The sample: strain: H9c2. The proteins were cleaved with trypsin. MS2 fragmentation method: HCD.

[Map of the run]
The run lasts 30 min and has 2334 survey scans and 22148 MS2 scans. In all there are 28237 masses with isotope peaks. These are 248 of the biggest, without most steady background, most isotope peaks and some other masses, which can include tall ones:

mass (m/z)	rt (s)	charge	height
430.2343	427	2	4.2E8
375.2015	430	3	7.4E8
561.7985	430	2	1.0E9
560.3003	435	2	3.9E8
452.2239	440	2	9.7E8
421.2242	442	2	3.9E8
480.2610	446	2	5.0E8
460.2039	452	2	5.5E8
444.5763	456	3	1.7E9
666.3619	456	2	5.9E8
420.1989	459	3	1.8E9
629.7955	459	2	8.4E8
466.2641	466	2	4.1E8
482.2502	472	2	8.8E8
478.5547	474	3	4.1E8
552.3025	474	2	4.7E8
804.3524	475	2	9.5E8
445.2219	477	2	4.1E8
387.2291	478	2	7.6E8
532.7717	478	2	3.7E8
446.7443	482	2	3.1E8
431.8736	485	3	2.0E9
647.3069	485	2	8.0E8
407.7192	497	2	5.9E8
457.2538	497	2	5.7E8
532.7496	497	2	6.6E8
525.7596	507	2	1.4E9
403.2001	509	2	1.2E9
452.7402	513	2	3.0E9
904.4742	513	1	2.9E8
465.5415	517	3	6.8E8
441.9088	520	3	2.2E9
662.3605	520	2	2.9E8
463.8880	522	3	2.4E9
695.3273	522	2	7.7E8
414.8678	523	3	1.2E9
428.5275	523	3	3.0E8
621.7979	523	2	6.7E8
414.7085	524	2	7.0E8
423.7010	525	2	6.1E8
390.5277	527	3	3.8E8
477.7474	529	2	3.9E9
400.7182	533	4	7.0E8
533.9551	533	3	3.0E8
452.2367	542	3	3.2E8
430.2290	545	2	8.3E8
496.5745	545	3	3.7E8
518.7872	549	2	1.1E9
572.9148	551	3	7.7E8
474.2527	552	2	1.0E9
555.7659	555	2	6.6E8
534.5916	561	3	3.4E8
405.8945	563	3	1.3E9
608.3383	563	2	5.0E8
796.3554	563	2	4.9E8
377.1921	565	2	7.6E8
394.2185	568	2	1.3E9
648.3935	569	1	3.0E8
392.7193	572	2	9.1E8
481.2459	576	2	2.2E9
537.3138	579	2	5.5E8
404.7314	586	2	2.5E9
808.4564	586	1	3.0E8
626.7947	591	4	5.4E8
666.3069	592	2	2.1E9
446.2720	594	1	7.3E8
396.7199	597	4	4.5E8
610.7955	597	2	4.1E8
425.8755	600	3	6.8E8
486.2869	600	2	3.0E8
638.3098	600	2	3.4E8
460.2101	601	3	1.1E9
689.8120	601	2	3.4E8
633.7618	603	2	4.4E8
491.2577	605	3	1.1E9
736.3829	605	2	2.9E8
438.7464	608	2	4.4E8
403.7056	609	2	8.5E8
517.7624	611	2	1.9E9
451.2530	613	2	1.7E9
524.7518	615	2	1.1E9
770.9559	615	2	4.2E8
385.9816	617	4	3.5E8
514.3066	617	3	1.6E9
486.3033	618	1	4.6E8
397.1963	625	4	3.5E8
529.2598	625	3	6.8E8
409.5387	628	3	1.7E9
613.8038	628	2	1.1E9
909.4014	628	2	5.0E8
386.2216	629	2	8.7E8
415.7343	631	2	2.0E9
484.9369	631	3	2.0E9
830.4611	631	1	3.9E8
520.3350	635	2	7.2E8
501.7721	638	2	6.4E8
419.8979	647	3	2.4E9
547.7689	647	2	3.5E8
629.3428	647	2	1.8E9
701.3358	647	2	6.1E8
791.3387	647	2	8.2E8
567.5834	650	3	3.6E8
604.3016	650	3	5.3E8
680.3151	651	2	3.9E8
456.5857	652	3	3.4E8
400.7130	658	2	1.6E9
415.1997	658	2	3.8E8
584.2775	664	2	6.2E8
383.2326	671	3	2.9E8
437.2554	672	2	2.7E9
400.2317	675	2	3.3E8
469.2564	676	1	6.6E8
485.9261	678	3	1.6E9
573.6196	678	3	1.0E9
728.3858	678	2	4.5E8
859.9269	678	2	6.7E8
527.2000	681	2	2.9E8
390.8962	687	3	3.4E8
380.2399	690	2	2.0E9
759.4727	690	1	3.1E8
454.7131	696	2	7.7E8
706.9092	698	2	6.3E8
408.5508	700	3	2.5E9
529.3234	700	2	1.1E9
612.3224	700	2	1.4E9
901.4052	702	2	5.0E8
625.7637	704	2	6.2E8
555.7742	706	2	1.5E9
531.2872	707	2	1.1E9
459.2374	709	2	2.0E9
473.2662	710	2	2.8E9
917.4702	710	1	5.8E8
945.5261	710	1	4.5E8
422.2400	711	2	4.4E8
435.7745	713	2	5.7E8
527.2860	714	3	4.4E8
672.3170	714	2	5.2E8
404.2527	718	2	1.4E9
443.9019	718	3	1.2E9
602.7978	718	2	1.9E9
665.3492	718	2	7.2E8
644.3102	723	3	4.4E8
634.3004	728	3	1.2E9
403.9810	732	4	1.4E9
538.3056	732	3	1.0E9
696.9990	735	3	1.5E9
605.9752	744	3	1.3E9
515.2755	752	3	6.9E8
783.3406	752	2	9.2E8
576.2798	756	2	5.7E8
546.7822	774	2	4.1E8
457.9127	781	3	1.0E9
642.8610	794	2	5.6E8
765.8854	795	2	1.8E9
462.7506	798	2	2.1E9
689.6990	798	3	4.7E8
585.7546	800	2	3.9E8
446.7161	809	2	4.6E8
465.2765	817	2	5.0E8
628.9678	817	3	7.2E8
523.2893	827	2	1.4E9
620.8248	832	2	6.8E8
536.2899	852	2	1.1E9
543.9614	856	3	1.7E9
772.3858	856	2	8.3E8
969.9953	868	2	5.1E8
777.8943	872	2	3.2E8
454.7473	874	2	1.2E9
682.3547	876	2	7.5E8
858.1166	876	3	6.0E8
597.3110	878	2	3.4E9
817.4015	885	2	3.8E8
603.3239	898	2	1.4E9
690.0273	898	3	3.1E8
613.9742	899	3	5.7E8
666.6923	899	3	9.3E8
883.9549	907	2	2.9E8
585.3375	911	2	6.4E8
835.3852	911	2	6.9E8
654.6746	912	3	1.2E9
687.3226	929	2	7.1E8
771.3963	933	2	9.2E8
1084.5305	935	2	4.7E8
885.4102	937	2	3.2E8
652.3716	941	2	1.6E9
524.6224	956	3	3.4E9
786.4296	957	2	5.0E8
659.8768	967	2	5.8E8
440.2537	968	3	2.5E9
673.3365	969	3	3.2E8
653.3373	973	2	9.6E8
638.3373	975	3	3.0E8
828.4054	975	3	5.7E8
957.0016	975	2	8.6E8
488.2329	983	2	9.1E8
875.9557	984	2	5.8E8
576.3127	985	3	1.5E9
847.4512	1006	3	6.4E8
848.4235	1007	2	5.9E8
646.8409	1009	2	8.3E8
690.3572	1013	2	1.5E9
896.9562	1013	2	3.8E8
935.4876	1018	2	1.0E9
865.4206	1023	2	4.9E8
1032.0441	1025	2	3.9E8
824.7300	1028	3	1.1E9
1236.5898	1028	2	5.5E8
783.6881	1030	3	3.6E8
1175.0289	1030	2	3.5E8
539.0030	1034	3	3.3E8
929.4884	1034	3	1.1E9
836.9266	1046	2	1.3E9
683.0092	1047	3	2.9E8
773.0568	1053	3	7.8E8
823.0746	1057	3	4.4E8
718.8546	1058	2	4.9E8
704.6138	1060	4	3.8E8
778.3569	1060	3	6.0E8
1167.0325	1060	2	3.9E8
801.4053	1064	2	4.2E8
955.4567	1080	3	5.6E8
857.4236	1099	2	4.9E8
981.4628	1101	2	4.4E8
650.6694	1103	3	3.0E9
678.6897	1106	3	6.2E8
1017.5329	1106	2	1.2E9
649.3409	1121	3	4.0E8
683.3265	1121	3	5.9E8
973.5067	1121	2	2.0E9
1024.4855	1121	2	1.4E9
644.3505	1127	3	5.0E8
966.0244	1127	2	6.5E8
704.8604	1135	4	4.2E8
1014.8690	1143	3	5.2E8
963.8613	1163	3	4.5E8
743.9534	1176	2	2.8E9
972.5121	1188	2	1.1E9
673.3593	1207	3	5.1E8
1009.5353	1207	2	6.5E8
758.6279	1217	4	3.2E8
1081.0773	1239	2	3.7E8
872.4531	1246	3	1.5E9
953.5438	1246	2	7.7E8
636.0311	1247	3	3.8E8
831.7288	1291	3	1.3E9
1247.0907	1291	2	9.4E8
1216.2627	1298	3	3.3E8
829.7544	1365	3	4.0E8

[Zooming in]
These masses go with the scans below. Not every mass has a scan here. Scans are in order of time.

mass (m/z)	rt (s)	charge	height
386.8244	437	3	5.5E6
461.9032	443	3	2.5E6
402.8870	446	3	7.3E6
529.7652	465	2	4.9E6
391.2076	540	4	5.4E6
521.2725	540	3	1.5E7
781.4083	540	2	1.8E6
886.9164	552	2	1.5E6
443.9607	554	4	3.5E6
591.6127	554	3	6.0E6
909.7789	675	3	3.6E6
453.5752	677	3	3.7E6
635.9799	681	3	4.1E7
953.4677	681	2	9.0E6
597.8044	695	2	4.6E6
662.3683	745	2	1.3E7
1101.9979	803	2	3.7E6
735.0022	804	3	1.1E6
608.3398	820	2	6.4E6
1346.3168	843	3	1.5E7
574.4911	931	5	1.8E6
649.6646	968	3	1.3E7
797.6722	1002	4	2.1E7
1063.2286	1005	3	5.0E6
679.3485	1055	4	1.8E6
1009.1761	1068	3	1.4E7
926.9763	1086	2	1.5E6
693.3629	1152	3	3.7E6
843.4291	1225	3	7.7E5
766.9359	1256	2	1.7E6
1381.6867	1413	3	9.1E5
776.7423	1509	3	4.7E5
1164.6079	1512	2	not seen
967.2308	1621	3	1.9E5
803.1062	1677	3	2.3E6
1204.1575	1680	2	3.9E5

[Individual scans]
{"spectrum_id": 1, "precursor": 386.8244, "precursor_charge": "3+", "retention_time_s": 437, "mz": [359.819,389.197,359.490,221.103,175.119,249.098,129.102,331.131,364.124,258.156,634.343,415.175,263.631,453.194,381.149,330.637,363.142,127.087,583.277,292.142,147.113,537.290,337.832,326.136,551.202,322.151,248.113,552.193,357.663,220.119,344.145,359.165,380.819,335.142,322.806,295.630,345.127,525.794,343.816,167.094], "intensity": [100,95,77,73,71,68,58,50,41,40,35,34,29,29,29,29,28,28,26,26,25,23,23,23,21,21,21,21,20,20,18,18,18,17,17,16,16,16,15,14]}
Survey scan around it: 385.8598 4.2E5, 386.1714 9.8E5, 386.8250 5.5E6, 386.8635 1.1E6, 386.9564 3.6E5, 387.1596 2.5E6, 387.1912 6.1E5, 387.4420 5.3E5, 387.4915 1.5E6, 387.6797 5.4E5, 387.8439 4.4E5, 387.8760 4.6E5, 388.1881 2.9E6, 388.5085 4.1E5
Peak assignments:
389.197: y(3)-CH4SO+
175.119: y(1)+
249.098: b(2)-NH3+
364.124: b(3)-NH3+
258.156: y(2)-CH4SO+
263.631: y(4)-CH4SO++
453.194: y(3)+
381.149: b(3)+
363.142: b(3)-H2O+
583.277: y(5)-CH4SO+
551.202: b(5)-H2O+
322.151: y(2)+
248.113: b(2)-H2O+
552.193: b(5)-NH3+
380.819: precursor-H2O+++
295.630: y(4)++
345.127: b(6)-NH3++
Best hit: QHDMGHMM(+15.99)R (prob. 75%) or QHDMGHM(+15.99)MR (prob. 20%)
Localization is not certain.

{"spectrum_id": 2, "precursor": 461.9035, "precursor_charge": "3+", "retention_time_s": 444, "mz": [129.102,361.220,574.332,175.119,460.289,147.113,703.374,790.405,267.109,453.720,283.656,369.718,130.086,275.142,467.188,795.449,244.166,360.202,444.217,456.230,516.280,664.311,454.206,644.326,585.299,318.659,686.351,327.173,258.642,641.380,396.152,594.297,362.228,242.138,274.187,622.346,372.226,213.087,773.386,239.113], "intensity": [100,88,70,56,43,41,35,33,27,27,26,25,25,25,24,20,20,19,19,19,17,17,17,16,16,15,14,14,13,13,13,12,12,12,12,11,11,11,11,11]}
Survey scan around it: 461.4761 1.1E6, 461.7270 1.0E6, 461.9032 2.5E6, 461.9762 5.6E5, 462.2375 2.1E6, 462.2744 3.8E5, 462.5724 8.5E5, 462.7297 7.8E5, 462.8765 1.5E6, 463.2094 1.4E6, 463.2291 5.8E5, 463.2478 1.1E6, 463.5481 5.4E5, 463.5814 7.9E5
Peak assignments:
361.220: y(3)+
574.332: y(5)+
175.119: y(1)+
460.289: y(4)+
703.374: y(6)+
790.405: y(7)+
456.230: precursor-NH3+++
664.311: b(6)-NH3+
686.351: y(6)-NH3+
594.297: b(5)+
274.187: y(2)+
773.386: y(7)-NH3+
Best hit: HKEQASENVSVR (prob. 98%)

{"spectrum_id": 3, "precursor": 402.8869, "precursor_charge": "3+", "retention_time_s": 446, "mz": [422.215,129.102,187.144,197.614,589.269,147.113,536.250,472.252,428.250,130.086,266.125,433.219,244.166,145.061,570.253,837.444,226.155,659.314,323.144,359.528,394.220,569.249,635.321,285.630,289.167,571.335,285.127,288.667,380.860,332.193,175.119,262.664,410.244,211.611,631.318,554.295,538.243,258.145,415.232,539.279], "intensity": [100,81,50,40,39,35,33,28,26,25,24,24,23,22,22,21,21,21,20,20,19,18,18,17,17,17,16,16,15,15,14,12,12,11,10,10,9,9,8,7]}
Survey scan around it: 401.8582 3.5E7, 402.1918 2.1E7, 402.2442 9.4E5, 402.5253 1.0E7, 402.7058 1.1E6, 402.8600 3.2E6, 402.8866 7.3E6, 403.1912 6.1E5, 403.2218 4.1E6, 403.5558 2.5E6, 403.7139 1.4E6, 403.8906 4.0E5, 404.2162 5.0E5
Peak assignments:
129.102: y(1)-H2O+
147.113: y(1)+
428.250: y(4)+
130.086: y(1)-NH3+
244.166: y(2)+
145.061: b(2)+
837.444: y(8)+
226.155: y(2)-H2O+
410.244: y(4)-H2O+
554.295: b(6)+
539.279: y(5)-NH3+
Best hit: GSPKPSPQPSPK (prob. 99%)

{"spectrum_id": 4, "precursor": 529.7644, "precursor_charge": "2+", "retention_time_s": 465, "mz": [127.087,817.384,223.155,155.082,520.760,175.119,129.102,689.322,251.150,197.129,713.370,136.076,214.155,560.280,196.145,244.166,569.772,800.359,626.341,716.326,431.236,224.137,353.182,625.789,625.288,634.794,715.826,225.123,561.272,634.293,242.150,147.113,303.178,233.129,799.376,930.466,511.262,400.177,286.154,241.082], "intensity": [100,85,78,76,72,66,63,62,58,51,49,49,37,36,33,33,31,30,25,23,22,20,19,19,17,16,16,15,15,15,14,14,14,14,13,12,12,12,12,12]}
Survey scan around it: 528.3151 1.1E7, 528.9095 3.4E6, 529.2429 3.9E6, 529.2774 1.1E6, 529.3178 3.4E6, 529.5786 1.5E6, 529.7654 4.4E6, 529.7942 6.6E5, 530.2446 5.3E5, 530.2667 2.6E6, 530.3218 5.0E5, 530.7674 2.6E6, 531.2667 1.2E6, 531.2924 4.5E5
Peak assignments:
817.384: y(6)+
520.760: precursor-H2O++
175.119: y(1)+
689.322: y(5)+
214.155: a(2)+
560.280: y(4)+
800.359: y(6)-NH3+
431.236: y(3)+
224.137: b(2)-H2O+
353.182: b(3)-NH3+
225.123: b(2)-NH3+
242.150: b(2)+
303.178: y(2)+
799.376: y(6)-H2O+
930.466: y(7)+
286.154: y(2)-NH3+
Best hit: QLQEEQQR (prob. 99%)

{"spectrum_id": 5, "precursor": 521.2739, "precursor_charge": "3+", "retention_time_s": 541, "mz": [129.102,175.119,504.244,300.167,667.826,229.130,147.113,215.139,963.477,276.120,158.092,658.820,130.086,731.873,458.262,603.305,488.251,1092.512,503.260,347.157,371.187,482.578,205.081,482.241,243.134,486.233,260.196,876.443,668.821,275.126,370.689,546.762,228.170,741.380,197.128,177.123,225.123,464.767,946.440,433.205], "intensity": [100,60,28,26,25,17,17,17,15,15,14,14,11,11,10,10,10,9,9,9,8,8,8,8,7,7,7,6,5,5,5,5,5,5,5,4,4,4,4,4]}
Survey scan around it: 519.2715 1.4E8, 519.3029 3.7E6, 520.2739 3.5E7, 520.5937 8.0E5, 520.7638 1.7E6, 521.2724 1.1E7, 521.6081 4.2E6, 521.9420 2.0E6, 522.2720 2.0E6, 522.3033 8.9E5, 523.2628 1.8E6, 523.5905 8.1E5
Peak assignments:
129.102: y(1)-H2O+
667.826: y(11)++
147.113: y(1)+
963.477: y(8)+
658.820: y(11)-H2O++
130.086: y(1)-NH3+
731.873: y(12)++
603.305: y(10)++
488.251: y(12)+++
1092.512: y(9)+
482.241: y(8)++
876.443: y(7)+
546.762: y(9)++
228.170: b(2)+
946.440: y(8)-NH3+
Best hit: VKELESSEDRLEK (prob. 99%)

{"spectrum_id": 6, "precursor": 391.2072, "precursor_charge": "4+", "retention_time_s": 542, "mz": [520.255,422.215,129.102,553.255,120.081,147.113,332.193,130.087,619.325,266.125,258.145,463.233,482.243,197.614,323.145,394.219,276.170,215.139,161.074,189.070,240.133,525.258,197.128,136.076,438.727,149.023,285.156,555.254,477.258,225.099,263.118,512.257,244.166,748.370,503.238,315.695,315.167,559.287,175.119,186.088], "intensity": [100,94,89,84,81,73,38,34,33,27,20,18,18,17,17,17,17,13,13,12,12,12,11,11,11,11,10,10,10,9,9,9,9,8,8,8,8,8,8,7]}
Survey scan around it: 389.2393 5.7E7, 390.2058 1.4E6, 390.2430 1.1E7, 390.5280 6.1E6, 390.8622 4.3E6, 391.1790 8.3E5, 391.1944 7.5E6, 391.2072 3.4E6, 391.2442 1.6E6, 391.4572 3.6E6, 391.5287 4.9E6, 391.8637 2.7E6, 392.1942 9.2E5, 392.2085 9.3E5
Peak assignments:
129.102: y(1)-H2O+
147.113: y(1)+
130.087: y(1)-NH3+
258.145: y(2)-H2O+
482.243: y(8)++
438.727: y(7)++
Best hit: VKELESSEDRLEK (prob. 90%)

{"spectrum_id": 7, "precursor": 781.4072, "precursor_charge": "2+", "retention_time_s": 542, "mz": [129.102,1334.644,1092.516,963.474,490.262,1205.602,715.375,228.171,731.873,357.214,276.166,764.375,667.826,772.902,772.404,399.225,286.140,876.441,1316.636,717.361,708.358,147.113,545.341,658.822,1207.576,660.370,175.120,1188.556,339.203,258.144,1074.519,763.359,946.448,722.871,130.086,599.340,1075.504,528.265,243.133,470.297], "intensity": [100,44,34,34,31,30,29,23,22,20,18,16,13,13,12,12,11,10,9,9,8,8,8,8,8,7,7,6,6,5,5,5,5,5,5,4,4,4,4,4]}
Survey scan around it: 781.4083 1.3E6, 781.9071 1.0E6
Same neutral mass as scan 5, in a different charge state and at about the same time. The peaks in common include that scan's b(2)+, y(1)+, y(7)+, y(8)+, y(9)+, y(11)++ and y(12)++.
Peak assignments:
129.102: y(1)-H2O+
1334.644: y(11)+
1092.516: y(9)+
963.474: y(8)+
1205.602: y(10)+
228.171: b(2)+
731.873: y(12)++
357.214: b(3)+
667.826: y(11)++
772.902: precursor-NH3++
772.404: precursor-H2O++
876.441: y(7)+
1316.636: y(11)-H2O+
708.358: b(12)++
147.113: y(1)+
545.341: y(4)+
658.822: y(11)-H2O++
660.370: y(5)+
339.203: b(3)-H2O+
258.144: y(2)-H2O+
946.448: y(8)-NH3+
722.871: y(12)-H2O++
130.086: y(1)-NH3+
599.340: b(5)+
243.133: internal EL
470.297: b(4)+
Best hit: VKELESSEDRLEK (prob. 99%)

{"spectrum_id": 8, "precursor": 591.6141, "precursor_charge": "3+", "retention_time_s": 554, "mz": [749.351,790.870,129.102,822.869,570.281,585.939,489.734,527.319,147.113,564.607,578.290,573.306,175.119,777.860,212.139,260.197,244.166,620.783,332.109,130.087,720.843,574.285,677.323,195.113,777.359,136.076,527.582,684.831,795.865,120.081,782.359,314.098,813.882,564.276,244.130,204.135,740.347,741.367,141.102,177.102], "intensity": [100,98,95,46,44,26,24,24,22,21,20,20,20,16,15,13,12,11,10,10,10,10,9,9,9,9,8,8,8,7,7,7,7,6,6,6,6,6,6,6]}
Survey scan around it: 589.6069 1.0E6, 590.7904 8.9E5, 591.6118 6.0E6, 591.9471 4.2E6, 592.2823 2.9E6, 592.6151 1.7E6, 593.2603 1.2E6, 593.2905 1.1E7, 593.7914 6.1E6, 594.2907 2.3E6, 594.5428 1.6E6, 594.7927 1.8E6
Peak assignments:
749.351: y(13)++
790.870: y(14)-CH4SO++
822.869: y(14)++
570.281: precursor-CH4SO+++
585.939: precursor-NH3+++
489.734: y(8)++
578.290: y(5)+
175.119: y(1)+
212.139: b(2)-CH4SO+
620.783: y(10)++
720.843: y(12)++
677.323: y(11)++
777.359: b(7)-H2O+
120.081: immonium F
740.347: y(13)-H2O++
Best hit: KM(+15.99)GSIFDREDQTSSR (prob. 99%)

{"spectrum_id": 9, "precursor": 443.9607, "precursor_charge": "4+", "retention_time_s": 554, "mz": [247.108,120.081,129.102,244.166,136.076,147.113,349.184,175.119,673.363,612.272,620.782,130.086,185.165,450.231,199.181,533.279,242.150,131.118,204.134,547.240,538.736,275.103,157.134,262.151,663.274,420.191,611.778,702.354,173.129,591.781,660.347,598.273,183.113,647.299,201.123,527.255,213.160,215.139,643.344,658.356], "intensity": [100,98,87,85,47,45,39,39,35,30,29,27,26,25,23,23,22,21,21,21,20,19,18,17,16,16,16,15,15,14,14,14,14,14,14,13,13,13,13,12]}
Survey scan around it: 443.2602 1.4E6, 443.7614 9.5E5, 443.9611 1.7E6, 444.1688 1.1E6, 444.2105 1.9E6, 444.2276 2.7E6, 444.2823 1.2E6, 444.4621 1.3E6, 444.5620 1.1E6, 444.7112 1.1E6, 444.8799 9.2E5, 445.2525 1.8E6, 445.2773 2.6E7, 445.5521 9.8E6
Peak assignments:
120.081: immonium F
349.184: y(3)+
175.119: y(1)+
612.272: y(10)-NH3++
620.782: y(10)++
450.231: y(4)+
533.279: b(5)+
538.736: y(9)-NH3++
262.151: y(2)+
420.191: b(4)+
611.778: y(10)-H2O++
598.273: b(10)++
Best hit: KM(+15.99)GSIFDREDQTSSR (prob. 99%)

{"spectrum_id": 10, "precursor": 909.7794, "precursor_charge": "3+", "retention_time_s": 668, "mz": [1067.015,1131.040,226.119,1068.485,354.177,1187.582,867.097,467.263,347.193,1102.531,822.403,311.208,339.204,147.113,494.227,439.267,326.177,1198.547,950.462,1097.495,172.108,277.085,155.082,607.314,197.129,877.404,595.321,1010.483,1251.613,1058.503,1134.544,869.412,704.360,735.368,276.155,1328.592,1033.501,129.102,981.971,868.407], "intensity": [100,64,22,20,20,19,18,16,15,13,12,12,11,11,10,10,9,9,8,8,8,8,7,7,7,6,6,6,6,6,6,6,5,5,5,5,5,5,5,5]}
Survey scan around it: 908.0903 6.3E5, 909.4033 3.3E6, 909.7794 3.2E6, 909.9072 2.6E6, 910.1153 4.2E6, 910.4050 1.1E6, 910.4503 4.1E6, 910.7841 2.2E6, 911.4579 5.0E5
Peak assignments:
1067.015: y(25)++
1131.040: y(27)++
226.119: b(3)+
354.177: b(5)+
1187.582: y(28)++
867.097: y(31)+++
467.263: b(6)+
1102.531: y(26)++
339.204: internal PGAI
439.267: a(6)+
155.082: internal PG
595.321: b(8)+
1010.483: y(24)++
1251.613: y(15)+
1058.503: y(25)-NH3++
869.412: y(20)++
704.360: y(16)++
981.971: y(23)++
Best hit: GAPGAIGAP(+15.99)GPAGASGDRGEAGAAGPSGPAGPR (prob. 40%)

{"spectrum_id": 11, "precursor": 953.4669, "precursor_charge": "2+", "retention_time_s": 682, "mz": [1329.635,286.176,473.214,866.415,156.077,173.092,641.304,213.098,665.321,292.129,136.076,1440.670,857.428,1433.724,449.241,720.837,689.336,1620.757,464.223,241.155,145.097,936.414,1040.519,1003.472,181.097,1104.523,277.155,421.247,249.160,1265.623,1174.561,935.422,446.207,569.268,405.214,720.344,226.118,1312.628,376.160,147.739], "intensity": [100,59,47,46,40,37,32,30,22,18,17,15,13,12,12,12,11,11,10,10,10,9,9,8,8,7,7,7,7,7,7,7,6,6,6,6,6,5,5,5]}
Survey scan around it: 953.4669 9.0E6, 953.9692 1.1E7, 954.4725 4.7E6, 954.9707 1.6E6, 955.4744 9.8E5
Peak assignments:
1329.635: y(12)+
286.176: b(3)+
473.214: y(4)+
866.415: y(8)+
156.077: y(1)+
173.092: b(2)+
641.304: y(6)+
213.098: y(2)+
665.321: y(12)++
292.129: internal YQ
136.076: immonium Y
1440.670: y(13)-NH3+
1433.724: b(13)+
449.241: b(4)+
720.837: y(13)-NH3++
689.336: internal PQTHPQ
1620.757: y(14)+
464.223: internal PQTH
145.097: a(2)+
1040.519: b(9)+
1003.472: y(9)+
1104.523: y(10)+
277.155: internal IY
421.247: a(4)+
249.160: internal IY-CO
1265.623: b(11)+
405.214: internal IYQ
720.344: y(13)-H2O++
226.118: internal QP
376.160: y(3)+
Best hit: TAIYQPQTHPQPAPYGH (prob. 99%)

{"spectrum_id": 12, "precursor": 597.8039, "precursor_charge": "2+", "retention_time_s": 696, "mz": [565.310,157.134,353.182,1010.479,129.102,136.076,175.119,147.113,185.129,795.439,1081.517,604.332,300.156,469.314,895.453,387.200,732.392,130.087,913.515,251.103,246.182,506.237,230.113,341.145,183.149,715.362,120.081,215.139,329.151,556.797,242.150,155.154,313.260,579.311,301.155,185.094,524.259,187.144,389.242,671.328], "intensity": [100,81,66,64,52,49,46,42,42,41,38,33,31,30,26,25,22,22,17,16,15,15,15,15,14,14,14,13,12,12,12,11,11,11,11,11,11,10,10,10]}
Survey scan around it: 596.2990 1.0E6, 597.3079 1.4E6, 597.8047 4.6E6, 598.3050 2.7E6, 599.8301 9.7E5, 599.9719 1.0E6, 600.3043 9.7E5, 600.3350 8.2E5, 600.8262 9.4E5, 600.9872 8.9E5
Peak assignments:
157.134: a(2)+
1010.479: y(8)+
129.102: y(1)-H2O+
136.076: immonium Y
147.113: y(1)+
185.129: b(2)+
1081.517: y(9)+
604.332: y(5)+
300.156: b(3)+
895.453: y(7)+
732.392: y(6)+
130.087: y(1)-NH3+
715.362: y(6)-NH3+
242.150: internal QL
389.242: y(3)+
Best hit: LADYQSQLEK (prob. 99%)

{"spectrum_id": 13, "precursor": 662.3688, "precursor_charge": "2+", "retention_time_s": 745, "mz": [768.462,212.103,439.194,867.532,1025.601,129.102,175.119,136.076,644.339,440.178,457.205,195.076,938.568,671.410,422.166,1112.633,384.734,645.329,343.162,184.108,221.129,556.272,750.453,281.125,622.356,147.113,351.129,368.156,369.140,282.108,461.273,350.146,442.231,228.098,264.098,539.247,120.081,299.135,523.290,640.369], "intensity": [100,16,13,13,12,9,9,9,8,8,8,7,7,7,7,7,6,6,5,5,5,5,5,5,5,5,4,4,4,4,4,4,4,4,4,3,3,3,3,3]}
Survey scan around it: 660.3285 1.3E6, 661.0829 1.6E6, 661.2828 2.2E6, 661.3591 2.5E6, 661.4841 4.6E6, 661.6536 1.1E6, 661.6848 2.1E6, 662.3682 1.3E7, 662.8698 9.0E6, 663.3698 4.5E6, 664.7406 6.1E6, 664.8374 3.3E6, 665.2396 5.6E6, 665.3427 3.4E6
Peak assignments:
768.462: y(8)+
212.103: b(2)+
439.194: b(5)-H2O+
867.532: y(9)+
1025.601: y(11)+
129.102: y(1)-H2O+
440.178: b(5)-NH3+
457.205: b(5)+
195.076: b(2)-NH3+
938.568: y(10)+
671.410: y(7)+
1112.633: y(12)+
384.734: y(8)++
343.162: internal PSSA
184.108: a(2)+
556.272: b(6)+
750.453: y(8)-H2O+
281.125: b(3)-H2O+
147.113: y(1)+
368.156: b(4)-H2O+
369.140: b(4)-NH3+
282.108: b(3)-NH3+
461.273: y(5)+
442.231: internal PSSAV
539.247: b(6)-NH3+
299.135: b(3)+
523.290: internal PPLAGS
Best hit: NPSSAVPPLAGSVK (prob. 99%)

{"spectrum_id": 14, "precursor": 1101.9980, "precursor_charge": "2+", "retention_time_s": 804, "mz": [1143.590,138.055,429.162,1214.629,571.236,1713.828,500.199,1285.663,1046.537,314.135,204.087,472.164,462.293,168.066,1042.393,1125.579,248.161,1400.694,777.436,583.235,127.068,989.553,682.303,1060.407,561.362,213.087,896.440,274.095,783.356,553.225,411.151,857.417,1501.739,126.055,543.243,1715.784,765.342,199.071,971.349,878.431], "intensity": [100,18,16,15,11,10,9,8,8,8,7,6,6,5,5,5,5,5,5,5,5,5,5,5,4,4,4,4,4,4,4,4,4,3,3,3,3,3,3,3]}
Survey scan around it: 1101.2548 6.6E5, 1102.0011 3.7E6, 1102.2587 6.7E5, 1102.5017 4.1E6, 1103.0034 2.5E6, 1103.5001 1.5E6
Peak assignments:
1143.590: y(11)+
429.162: internal PDTD
1214.629: y(12)+
571.236: internal PDTDAA
1713.828: y(17)+
500.199: internal PDTDA
1285.663: y(13)+
1046.537: y(10)+
314.135: internal PDT
472.164: b(5)-H2O+
462.293: y(4)+
1042.393: b(11)-H2O+
1125.579: y(11)-H2O+
248.161: y(2)+
1400.694: y(14)+
777.436: y(7)+
583.235: internal PGPDTD
1060.407: b(11)+
561.362: y(5)+
213.087: internal PD
857.417: y(17)++
1501.739: y(15)+
199.071: b(2)-H2O+
Best hit: ESEGSPDTDAAPGPDTDVTLTK (prob. 99%)

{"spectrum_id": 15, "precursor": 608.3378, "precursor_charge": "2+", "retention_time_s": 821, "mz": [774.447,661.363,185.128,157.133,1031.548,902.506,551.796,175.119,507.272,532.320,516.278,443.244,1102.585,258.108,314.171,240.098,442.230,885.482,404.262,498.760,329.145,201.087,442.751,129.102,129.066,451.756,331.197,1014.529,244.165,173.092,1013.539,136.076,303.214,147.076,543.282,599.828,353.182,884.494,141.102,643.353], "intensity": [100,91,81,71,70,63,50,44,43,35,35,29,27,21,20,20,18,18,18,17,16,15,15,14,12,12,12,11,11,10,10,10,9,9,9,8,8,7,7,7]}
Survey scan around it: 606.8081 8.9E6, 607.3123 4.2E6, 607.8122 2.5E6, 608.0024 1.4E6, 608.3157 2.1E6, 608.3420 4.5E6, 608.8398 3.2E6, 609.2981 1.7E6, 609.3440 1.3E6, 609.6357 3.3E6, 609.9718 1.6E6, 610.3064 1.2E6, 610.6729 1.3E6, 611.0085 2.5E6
Peak assignments:
774.447: y(6)+
661.363: y(5)+
185.128: b(2)+
157.133: a(2)+
1031.548: y(8)+
902.506: y(7)+
551.796: y(9)++
175.119: y(1)+
507.272: y(8)-H2O++
532.320: y(4)+
516.278: y(8)++
443.244: y(7)-NH3++
1102.585: y(9)+
258.108: internal EQ
314.171: b(3)+
240.098: internal EQ-H2O
442.230: b(4)+
885.482: y(7)-NH3+
404.262: y(3)+
329.145: internal AEQ
201.087: internal AE
442.751: y(7)-H2O++
451.756: y(7)++
1014.529: y(8)-NH3+
173.092: internal AE-CO
1013.539: y(8)-H2O+
303.214: y(2)+
543.282: y(9)-NH3++
599.828: precursor-NH3++
884.494: y(7)-H2O+
643.353: y(5)-H2O+
Best hit: LAEQLEQTKR (prob. 99%)

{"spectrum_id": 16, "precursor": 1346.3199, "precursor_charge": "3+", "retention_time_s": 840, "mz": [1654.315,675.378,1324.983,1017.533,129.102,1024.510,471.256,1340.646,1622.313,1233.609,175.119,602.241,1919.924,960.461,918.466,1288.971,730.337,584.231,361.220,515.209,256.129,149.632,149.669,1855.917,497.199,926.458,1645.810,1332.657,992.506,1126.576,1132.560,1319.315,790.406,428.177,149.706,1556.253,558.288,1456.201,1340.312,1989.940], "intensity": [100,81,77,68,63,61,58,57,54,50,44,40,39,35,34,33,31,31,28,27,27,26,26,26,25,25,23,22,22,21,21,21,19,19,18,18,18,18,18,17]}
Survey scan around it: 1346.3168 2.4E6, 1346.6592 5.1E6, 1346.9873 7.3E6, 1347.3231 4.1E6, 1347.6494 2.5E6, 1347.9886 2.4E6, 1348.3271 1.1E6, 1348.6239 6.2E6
Peak assignments: nothing assigned
Best hit: not identified

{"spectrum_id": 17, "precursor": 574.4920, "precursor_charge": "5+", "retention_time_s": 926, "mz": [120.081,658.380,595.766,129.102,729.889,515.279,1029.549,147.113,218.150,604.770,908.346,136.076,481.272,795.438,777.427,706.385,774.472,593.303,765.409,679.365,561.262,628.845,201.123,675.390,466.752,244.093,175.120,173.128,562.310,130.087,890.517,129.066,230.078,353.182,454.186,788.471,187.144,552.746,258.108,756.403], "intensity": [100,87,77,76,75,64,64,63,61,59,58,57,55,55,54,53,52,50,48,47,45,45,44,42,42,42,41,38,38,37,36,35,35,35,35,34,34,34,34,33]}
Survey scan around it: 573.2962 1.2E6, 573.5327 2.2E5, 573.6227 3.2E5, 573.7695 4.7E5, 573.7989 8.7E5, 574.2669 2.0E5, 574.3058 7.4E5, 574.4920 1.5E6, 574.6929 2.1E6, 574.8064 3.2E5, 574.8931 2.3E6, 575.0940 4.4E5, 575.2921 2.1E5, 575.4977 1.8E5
Peak assignments:
120.081: immonium F
658.380: y(6)+
129.102: y(1)-H2O+
729.889: y(13)++
515.279: y(9)++
1029.549: y(9)+
147.113: y(1)+
218.150: y(2)+
604.770: b(11)-H2O++
795.438: y(7)+
777.427: y(7)-H2O+
765.409: y(14)++
679.365: y(12)++
628.845: y(11)++
201.123: y(2)-NH3+
466.752: y(8)++
130.087: y(1)-NH3+
454.186: b(8)-H2O++
756.403: y(14)-H2O++
Best hit: QQGHFPDDLTSLATTLNPHHPTLEAK (prob. 90%)

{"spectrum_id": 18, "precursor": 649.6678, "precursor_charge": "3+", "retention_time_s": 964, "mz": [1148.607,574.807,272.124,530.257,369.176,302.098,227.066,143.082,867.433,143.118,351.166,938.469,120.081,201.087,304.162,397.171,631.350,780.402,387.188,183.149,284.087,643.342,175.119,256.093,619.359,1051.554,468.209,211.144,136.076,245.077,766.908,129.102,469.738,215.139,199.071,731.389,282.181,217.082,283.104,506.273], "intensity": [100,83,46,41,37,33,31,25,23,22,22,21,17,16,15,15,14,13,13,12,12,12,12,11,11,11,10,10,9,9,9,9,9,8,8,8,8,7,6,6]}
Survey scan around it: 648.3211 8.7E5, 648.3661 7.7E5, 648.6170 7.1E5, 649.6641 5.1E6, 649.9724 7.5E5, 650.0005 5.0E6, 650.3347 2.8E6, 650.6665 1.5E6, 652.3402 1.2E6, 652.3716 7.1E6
Peak assignments:
1148.607: y(10)+
574.807: y(10)++
272.124: internal AAE
530.257: y(4)+
302.098: b(3)+
227.066: b(2)-H2O+
143.082: internal AA
867.433: y(7)+
938.469: y(8)+
201.087: internal AE
304.162: y(2)+
397.171: b(4)-H2O+
631.350: y(11)++
780.402: y(6)+
183.149: internal IP-CO
284.087: b(3)-H2O+
643.342: y(5)+
175.119: y(1)+
619.359: internal PLASHI
1051.554: y(9)+
468.209: b(5)-H2O+
211.144: internal IP
245.077: b(2)+
766.908: y(14)++
469.738: y(8)++
731.389: y(13)++
282.181: internal PLA
217.082: a(2)+
506.273: internal PLASH
Best hit: EDGIAAEIPLASHIPEER (prob. 99%)

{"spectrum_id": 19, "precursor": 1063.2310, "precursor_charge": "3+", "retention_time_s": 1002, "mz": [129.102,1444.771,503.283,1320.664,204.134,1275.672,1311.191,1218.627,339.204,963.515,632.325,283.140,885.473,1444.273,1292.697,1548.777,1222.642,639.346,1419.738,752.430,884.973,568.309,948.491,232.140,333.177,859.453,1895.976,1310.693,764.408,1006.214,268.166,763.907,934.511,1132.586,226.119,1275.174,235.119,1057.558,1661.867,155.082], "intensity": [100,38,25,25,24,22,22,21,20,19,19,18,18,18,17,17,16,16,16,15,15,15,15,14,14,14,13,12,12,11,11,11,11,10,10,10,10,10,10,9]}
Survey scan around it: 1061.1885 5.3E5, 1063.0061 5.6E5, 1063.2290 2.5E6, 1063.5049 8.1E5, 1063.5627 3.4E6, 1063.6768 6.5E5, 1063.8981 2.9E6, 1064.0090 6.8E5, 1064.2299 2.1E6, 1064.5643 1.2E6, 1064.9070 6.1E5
Peak assignments:
129.102: y(1)-H2O+
1444.771: y(29)++ isotope
503.283: y(5)+
1320.664: y(13)+
204.134: y(2)+
1275.672: b(14)-NH3+
1311.191: y(26)++ isotope
1218.627: y(24)++
339.204: internal PGLA
632.325: y(6)+
283.140: b(3)-H2O+
885.473: b(18)++ isotope
1444.273: y(29)++
1292.697: b(14)+
1548.777: y(15)+
639.346: b(7)+
1419.738: y(14)+
752.430: b(8)+
884.973: b(18)++
568.309: b(6)+
948.491: y(18)++
333.177: y(3)+
859.453: y(8)+
1895.976: y(18)+
1310.693: y(26)++
764.408: b(16)++ isotope
268.166: internal PGL
763.907: b(16)++
934.511: b(19)++
1132.586: y(11)+
1275.174: y(25)++
235.119: internal PH
1057.558: precursor-NH3+++
1661.867: y(16)+
155.082: internal PG
Best hit: GDKPGLAIGGNIQAPHLEVSTSSVNIEGLEGK (prob. 90%)

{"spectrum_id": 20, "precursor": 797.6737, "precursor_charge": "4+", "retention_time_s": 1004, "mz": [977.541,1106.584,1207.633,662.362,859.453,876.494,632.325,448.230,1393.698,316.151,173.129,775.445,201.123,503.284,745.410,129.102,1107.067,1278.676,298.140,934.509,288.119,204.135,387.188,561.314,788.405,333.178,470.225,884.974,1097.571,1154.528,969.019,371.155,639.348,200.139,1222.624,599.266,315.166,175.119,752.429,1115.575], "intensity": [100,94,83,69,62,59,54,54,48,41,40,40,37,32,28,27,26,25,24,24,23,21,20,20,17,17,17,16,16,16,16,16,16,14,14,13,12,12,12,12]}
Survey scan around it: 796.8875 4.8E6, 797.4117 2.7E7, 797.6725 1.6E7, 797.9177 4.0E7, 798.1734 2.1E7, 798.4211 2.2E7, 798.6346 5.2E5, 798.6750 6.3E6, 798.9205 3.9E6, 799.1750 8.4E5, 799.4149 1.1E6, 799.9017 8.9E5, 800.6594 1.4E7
The same neutral mass as scan 19, at another charge and at about the same time. The peaks in common include that scan's b(8)+, b(18)++, b(19)++, y(2)+, y(3)+, y(5)+, y(6)+ and y(8)+.
Peak assignments:
1106.584: b(23)-H2O++
859.453: y(8)+
632.325: y(6)+
316.151: y(3)-NH3+
503.284: y(5)+
745.410: y(7)+
129.102: y(1)-H2O+
1107.067: b(23)-NH3++
1278.676: b(26)++
934.509: b(19)++
204.135: y(2)+
333.178: y(3)+
884.974: b(18)++
969.019: b(20)-H2O++
639.348: b(7)+
315.166: y(3)-H2O+
752.429: b(8)+
1115.575: b(23)++
Best hit: GDKPGLAIGGNIQAPHLEVSTSSVNIEGLEGK (prob. 90%)
Further peaks fit a co-eluting peptide: VTDATETTITISWR, 2+, precursor 797.41. Ions: y(1)+ 175.119, b(2)+ 201.123, b(4)+ 387.188, y(3)+ 448.230, y(4)+ 561.314, y(5)+ 662.362, y(6)+ 775.445, y(7)+ 876.494, y(8)+ 977.541, y(10)+ 1207.633, y(12)+ 1393.698

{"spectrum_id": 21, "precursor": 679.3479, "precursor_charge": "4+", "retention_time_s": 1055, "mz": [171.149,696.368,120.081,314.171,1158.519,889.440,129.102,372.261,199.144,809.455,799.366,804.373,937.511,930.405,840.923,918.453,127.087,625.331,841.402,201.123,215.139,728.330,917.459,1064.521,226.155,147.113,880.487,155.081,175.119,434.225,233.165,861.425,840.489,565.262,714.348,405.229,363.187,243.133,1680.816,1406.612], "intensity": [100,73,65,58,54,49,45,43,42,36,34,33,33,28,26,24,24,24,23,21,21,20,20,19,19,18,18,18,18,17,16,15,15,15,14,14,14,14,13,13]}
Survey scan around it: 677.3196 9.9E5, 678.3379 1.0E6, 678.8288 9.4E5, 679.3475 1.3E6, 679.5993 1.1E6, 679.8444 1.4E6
Peak assignments:
696.368: b(6)+
120.081: immonium F
314.171: internal EAL
889.440: y(16)++
129.102: y(1)-H2O+
372.261: y(3)+
809.455: b(7)+
804.373: y(7)+
937.511: b(9)+
127.087: internal GP-CO
625.331: b(5)+
201.123: internal LS
917.459: y(8)+
1064.521: y(9)+
226.155: internal PK
147.113: y(1)+
880.487: b(8)+
155.081: internal GP
405.229: b(7)++
1680.816: y(15)+
Best hit: ERIPEALAGPPSDFGLFLSDDDPKK (prob. 90%)

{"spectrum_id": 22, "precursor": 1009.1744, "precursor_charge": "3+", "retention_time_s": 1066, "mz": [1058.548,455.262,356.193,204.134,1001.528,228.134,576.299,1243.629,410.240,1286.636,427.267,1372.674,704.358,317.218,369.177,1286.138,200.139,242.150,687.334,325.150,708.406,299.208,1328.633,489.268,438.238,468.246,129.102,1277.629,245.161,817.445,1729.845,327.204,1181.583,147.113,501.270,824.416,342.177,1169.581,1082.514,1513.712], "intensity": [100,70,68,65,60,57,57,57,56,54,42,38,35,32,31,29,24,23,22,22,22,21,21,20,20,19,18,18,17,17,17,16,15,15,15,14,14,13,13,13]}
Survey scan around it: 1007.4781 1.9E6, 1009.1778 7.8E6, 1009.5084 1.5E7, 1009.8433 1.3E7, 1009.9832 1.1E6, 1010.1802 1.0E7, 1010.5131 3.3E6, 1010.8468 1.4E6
Peak assignments:
1058.548: y(11)+
455.262: b(5)+
356.193: b(4)+
204.134: y(2)+
1001.528: y(10)+
228.134: b(3)+
576.299: y(6)+
1243.629: y(13)+
1286.636: y(28)++ isotope
427.267: a(5)+
1372.674: y(14)+
704.358: y(7)+
317.218: y(3)+
369.177: internal PGVD
1286.138: y(28)++
200.139: a(3)+
242.150: internal IQ
687.334: y(7)-NH3+
708.406: b(8)+
299.208: y(3)-H2O+
489.268: y(5)+
438.238: b(5)-NH3+
468.246: internal PGVDV
129.102: y(1)-H2O+
1277.629: y(28)-NH3++
817.445: y(8)+
1729.845: y(19)+
147.113: y(1)+
501.270: y(10)++
1169.581: y(12)-NH3+
Best hit: GGIQVPGVDVSSSLGGGSVEGQGPSLQSGDIGK (prob. 99%)

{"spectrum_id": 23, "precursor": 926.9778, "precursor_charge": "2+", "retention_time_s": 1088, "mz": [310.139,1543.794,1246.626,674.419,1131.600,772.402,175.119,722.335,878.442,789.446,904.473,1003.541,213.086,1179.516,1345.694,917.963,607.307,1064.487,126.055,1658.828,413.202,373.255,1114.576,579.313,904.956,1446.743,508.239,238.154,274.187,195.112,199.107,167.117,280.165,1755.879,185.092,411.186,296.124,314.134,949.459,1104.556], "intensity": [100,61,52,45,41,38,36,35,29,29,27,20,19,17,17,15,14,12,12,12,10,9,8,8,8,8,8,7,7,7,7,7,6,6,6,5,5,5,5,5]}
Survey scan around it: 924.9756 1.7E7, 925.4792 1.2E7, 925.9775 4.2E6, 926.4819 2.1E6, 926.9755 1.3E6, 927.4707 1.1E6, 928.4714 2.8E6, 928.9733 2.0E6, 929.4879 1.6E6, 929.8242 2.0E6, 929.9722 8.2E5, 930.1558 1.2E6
Peak assignments:
310.139: b(3)+
1543.794: y(14)+
1246.626: y(11)+
674.419: y(6)+
1131.600: y(10)+
772.402: y(14)++
175.119: y(1)+
722.335: b(7)+
878.442: y(16)++
789.446: y(7)+
904.473: y(8)+
1003.541: y(9)+
213.086: internal PD
1179.516: b(11)+
1345.694: y(12)+
917.963: precursor-H2O++
607.307: b(6)+
1064.487: b(10)+
1658.828: y(15)+
413.202: internal DPTV
373.255: y(3)+
1114.576: y(10)-NH3+
579.313: a(6)+
1446.743: y(13)+
508.239: b(5)+
274.187: y(2)+
195.112: b(2)+
199.107: internal PT
167.117: a(2)+
1755.879: y(16)+
185.092: internal PD-CO
411.186: internal PDPT
296.124: internal DPT-H2O
314.134: internal DPT
949.459: b(9)+
Best hit: PPDPTVDQVDDTSIVVR (prob. 90%)

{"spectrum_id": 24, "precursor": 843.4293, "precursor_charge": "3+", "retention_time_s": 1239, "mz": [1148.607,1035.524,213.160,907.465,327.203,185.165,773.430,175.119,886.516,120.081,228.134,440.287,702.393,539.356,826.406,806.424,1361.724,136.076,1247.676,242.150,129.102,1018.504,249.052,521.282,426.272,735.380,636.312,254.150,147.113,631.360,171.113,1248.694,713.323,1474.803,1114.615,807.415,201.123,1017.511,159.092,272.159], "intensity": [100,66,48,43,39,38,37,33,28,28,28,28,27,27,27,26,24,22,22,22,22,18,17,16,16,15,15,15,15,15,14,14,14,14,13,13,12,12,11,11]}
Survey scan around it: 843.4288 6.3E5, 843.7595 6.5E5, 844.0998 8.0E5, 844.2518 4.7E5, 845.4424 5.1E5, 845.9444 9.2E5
Peak assignments:
773.430: y(7)+
175.119: y(1)+
886.516: y(8)+
702.393: y(6)+
631.360: y(5)+
1114.615: y(10)+
Best hit: QEEGLDSSQQLQADILAATQNLR (prob. 90%)
Further peaks fit a co-eluting peptide: IVLNVIQTAVDQFAR, 2+, precursor 843.98. Ions: b(2)+ 213.160, b(4)+ 440.287, y(4)+ 521.282, b(5)+ 539.356, y(5)+ 636.312, y(6)+ 735.380, y(7)+ 806.424, y(8)+ 907.465, y(9)+ 1035.524, y(10)+ 1148.607, y(11)+ 1247.676, y(12)+ 1361.724, y(13)+ 1474.803

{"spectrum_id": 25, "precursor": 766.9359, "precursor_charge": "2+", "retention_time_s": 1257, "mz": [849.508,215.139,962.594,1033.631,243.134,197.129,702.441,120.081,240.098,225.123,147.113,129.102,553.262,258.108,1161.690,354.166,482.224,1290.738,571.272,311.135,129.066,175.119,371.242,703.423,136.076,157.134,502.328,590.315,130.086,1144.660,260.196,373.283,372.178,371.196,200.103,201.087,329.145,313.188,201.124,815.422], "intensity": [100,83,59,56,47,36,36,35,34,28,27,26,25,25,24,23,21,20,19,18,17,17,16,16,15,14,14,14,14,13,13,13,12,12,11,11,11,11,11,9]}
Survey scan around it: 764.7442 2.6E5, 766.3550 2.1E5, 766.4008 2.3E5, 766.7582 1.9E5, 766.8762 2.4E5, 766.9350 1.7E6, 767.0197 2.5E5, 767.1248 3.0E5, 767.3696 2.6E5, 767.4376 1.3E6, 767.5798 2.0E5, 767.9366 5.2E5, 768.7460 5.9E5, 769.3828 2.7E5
Peak assignments:
849.508: y(7)+
215.139: a(2)+
962.594: y(8)+
1033.631: y(9)+
243.134: b(2)+
702.441: y(6)+
120.081: immonium F
240.098: internal EQ-H2O
225.123: b(2)-H2O+
147.113: y(1)+
129.102: y(1)-H2O+
553.262: b(5)-H2O+
258.108: internal EQ
1161.690: y(10)+
354.166: b(3)-H2O+
482.224: b(4)-H2O+
1290.738: y(11)+
571.272: b(5)+
311.135: internal EQA-H2O
502.328: y(4)+
130.086: y(1)-NH3+
1144.660: y(10)-NH3+
260.196: y(2)+
373.283: y(3)+
372.178: b(3)+
200.103: internal QA
329.145: internal EQA
313.188: internal QAI
201.124: internal SL
Best hit: ELEQAIFSLELLK (prob. 99%)

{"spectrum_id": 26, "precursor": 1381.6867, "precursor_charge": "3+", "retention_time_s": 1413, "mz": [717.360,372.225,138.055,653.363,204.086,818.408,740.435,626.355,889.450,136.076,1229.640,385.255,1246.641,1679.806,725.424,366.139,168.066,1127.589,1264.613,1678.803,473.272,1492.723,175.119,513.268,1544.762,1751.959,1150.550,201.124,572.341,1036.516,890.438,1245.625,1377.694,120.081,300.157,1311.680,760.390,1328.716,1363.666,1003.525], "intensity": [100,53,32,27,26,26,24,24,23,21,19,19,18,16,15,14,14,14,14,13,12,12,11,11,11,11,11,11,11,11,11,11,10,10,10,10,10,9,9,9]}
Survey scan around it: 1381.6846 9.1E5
Peak assignments:
717.360: y(7)+
372.225: y(4)+
653.363: y(7)-CH4SO+
818.408: y(8)+
626.355: b(6)+
889.450: y(9)+
136.076: immonium Y
1229.640: b(11)+
1679.806: y(15)+ isotope
1264.613: y(12)+
1678.803: y(15)+
473.272: y(5)+
1492.723: y(14)+
513.268: b(5)+
1150.550: y(11)+
201.124: y(2)-NH3+
1036.516: y(10)+
1377.694: y(13)+
120.081: immonium F
300.157: b(3)+
1311.680: b(12)-NH3+
1328.716: b(12)+
Best hit: ALDVNIFQTNLVASGANESEIYIWDLNNFATPM(+15.99)TPGAK with an M+2 precursor (prob. 70%) or ALDVNIFQTNLVASGANESEIYIWDLNNFATP(+15.99)MTPGAK with an M+2 precursor (prob. 15%)
Localization is not certain.

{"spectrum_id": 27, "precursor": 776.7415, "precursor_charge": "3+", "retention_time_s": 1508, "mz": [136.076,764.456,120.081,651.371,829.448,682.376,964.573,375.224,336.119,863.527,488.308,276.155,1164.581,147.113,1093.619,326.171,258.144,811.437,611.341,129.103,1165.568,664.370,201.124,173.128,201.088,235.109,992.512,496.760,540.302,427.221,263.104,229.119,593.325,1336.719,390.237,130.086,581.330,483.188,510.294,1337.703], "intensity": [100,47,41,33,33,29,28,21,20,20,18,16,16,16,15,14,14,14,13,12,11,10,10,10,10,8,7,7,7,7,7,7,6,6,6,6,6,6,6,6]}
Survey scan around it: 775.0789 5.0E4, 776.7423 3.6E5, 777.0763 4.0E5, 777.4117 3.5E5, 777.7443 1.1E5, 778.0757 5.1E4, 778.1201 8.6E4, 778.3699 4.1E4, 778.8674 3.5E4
Peak assignments:
136.076: immonium Y
764.456: y(6)+
120.081: immonium F
651.371: y(5)+
829.448: b(8)+
682.376: b(7)+
964.573: y(8)+
375.224: y(3)+
336.119: internal YGD
863.527: y(7)+
488.308: y(4)+
276.155: y(2)+
147.113: y(1)+
1093.619: y(9)+
326.171: internal PLD
258.144: y(2)-H2O+
811.437: b(8)-H2O+
611.341: b(6)+
129.103: y(1)-H2O+
664.370: b(7)-H2O+
201.124: internal TV
173.128: internal TV-CO
201.088: internal AE
992.512: b(9)+
540.302: b(5)+
427.221: b(4)+
229.119: internal LD
593.325: b(6)-H2O+
390.237: internal LYL
130.086: y(1)-NH3+
581.330: internal PLDLAA
483.188: internal FYGD
510.294: internal PLDLA
Best hit: TPLDLAAFYGDAETVLYLVEK (prob. 99%)

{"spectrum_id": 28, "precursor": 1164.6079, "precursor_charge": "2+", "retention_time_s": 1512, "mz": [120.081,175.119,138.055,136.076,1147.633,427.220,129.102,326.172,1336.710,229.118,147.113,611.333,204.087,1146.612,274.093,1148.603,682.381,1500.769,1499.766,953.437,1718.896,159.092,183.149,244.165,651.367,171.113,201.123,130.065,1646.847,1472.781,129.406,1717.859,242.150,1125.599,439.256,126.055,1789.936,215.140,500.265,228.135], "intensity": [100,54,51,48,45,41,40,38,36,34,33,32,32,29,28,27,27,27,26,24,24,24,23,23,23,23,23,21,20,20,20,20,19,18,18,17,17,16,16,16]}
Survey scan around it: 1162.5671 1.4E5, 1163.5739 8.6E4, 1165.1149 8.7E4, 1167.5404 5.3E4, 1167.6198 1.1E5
Same neutral mass as scan 27, in a different charge state and at about the same time. The peaks in common include that scan's b(4)+, b(6)+, b(7)+, y(1)+ and y(5)+.
Peak assignments:
120.081: immonium F
136.076: immonium Y
1147.633: y(10)-NH3+
427.220: b(4)+
129.102: y(1)-H2O+
326.172: internal PLD
1336.710: y(12)+
229.118: internal LD
147.113: y(1)+
611.333: b(6)+
682.381: b(7)+
1500.769: y(13)+ isotope
1499.766: y(13)+
651.367: y(5)+
171.113: a(2)+
201.123: internal TV
1646.847: y(14)+
1717.859: y(15)+
439.256: internal PLDL
Best hit: TPLDLAAFYGDAETVLYLVEK (prob. 90%)

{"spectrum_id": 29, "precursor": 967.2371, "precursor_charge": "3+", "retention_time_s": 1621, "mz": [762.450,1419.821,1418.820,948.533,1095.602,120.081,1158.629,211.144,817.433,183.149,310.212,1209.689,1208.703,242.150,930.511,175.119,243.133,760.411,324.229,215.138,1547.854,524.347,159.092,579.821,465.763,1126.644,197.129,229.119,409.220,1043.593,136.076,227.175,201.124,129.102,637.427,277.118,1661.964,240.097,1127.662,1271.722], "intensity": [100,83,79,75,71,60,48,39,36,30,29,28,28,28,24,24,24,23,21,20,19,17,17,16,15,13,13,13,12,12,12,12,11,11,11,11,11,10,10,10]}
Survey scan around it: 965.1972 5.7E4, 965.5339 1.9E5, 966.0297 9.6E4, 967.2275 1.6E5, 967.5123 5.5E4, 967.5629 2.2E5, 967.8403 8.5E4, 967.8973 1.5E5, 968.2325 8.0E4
Peak assignments:
762.450: y(6)+
1419.821: y(11)+ isotope
1418.820: y(11)+
948.533: y(7)+
1095.602: y(8)+
120.081: immonium F
211.144: internal PL
183.149: internal PL-CO
310.212: b(3)-H2O+
1208.703: y(9)+
242.150: internal QI
930.511: y(7)-H2O+
175.119: y(1)+
243.133: internal LE
324.229: internal PLL
215.138: b(2)+
1547.854: y(12)+
524.347: b(5)-H2O+
159.092: immonium W
465.763: y(7)-H2O++
1126.644: b(11)+
197.129: b(2)-H2O+
136.076: immonium Y
227.175: internal LL
637.427: b(6)-H2O+
Best hit: LTLLTLGAQSQILEPLLFWPYTLLR (prob. 90%)

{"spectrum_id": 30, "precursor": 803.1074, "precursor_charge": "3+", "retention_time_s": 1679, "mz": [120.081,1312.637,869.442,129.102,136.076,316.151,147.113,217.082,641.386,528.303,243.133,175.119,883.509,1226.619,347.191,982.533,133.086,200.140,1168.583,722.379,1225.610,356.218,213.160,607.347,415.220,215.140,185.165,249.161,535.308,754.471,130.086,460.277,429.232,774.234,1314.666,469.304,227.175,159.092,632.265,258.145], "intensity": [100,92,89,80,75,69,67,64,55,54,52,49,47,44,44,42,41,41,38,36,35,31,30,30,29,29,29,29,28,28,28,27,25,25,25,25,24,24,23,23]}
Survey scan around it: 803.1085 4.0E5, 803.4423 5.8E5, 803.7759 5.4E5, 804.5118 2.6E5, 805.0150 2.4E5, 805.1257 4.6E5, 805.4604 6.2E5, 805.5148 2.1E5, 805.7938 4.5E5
Peak assignments:
120.081: immonium F
1312.637: y(12)+
869.442: y(7)+
129.102: y(1)-H2O+
316.151: b(3)+
147.113: y(1)+
217.082: b(2)+
641.386: b(6)+
528.303: b(5)+
243.133: internal LE
883.509: b(8)+
1226.619: y(11)+ isotope
347.191: y(3)+
982.533: y(8)+
1168.583: y(10)+
722.379: y(6)+
1225.610: y(11)+
356.218: internal ILE
213.160: internal VL
607.347: y(5)+
415.220: b(4)+
215.140: internal LE-CO
185.165: internal VL-CO
754.471: b(7)+
130.086: y(1)-NH3+
460.277: y(4)+
429.232: internal ELVS
469.304: internal LILE
227.175: internal LI
258.145: y(2)-H2O+
Best hit: TDVVLILELVSGGELFDFLAEK (prob. 99%)

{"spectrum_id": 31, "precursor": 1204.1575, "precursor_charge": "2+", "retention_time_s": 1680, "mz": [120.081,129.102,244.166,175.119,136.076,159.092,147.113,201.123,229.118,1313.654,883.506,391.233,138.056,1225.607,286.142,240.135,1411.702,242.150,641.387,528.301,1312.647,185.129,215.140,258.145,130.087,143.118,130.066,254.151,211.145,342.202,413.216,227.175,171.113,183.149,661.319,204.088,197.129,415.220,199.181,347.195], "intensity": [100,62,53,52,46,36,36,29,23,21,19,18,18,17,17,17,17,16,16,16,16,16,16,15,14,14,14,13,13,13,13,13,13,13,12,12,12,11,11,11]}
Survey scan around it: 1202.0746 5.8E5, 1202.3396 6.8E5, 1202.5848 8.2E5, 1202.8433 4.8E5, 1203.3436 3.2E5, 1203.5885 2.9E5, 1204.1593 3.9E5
The same neutral mass as scan 30, at another charge and at about the same time. Recurring here: that scan's b(4)+, b(5)+, b(6)+, b(8)+, y(1)+, y(3)+, y(11)+ and y(12)+.
Peak assignments:
120.081: immonium F
129.102: y(1)-H2O+
147.113: y(1)+
1313.654: y(12)+ isotope
883.506: b(8)+
1225.607: y(11)+
1411.702: y(13)+
641.387: b(6)+
528.301: b(5)+
1312.647: y(12)+
258.145: y(2)-H2O+
130.087: y(1)-NH3+
342.202: internal ELV
415.220: b(4)+
347.195: y(3)+
Best hit: TDVVLILELVSGGELFDFLAEK (prob. 90%)

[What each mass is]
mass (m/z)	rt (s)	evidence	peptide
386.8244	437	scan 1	QHDMGHMM(+15.99)R (site uncertain)
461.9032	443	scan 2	HKEQASENVSVR
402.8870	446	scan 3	GSPKPSPQPSPK
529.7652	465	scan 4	QLQEEQQR
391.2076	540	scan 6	VKELESSEDRLEK
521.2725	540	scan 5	VKELESSEDRLEK
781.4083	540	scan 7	VKELESSEDRLEK
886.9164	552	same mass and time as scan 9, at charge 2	KM(+15.99)GSIFDREDQTSSR
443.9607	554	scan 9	KM(+15.99)GSIFDREDQTSSR
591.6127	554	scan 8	KM(+15.99)GSIFDREDQTSSR
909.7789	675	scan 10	GAPGAIGAP(+15.99)GPAGASGDRGEAGAAGPSGPAGPR (only a guess)
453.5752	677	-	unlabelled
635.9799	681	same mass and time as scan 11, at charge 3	TAIYQPQTHPQPAPYGH
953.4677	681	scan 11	TAIYQPQTHPQPAPYGH
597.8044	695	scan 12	LADYQSQLEK
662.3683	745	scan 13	NPSSAVPPLAGSVK
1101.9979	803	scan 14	ESEGSPDTDAAPGPDTDVTLTK
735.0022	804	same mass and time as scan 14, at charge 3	ESEGSPDTDAAPGPDTDVTLTK
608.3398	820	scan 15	LAEQLEQTKR
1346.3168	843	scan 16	unlabelled
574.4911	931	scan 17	QQGHFPDDLTSLATTLNPHHPTLEAK
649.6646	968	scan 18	EDGIAAEIPLASHIPEER
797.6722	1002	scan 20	GDKPGLAIGGNIQAPHLEVSTSSVNIEGLEGK
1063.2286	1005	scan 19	GDKPGLAIGGNIQAPHLEVSTSSVNIEGLEGK
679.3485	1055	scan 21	ERIPEALAGPPSDFGLFLSDDDPKK
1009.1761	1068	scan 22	GGIQVPGVDVSSSLGGGSVEGQGPSLQSGDIGK
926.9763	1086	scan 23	PPDPTVDQVDDTSIVVR
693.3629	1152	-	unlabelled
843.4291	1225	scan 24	QEEGLDSSQQLQADILAATQNLR
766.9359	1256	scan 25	ELEQAIFSLELLK
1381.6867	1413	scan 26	ALDVNIFQTNLVASGANESEIYIWDLNNFATPM(+15.99)TPGAK with an M+2 precursor (site uncertain)
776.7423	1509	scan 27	TPLDLAAFYGDAETVLYLVEK
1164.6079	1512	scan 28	TPLDLAAFYGDAETVLYLVEK
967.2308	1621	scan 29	LTLLTLGAQSQILEPLLFWPYTLLR
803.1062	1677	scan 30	TDVVLILELVSGGELFDFLAEK
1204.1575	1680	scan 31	TDVVLILELVSGGELFDFLAEK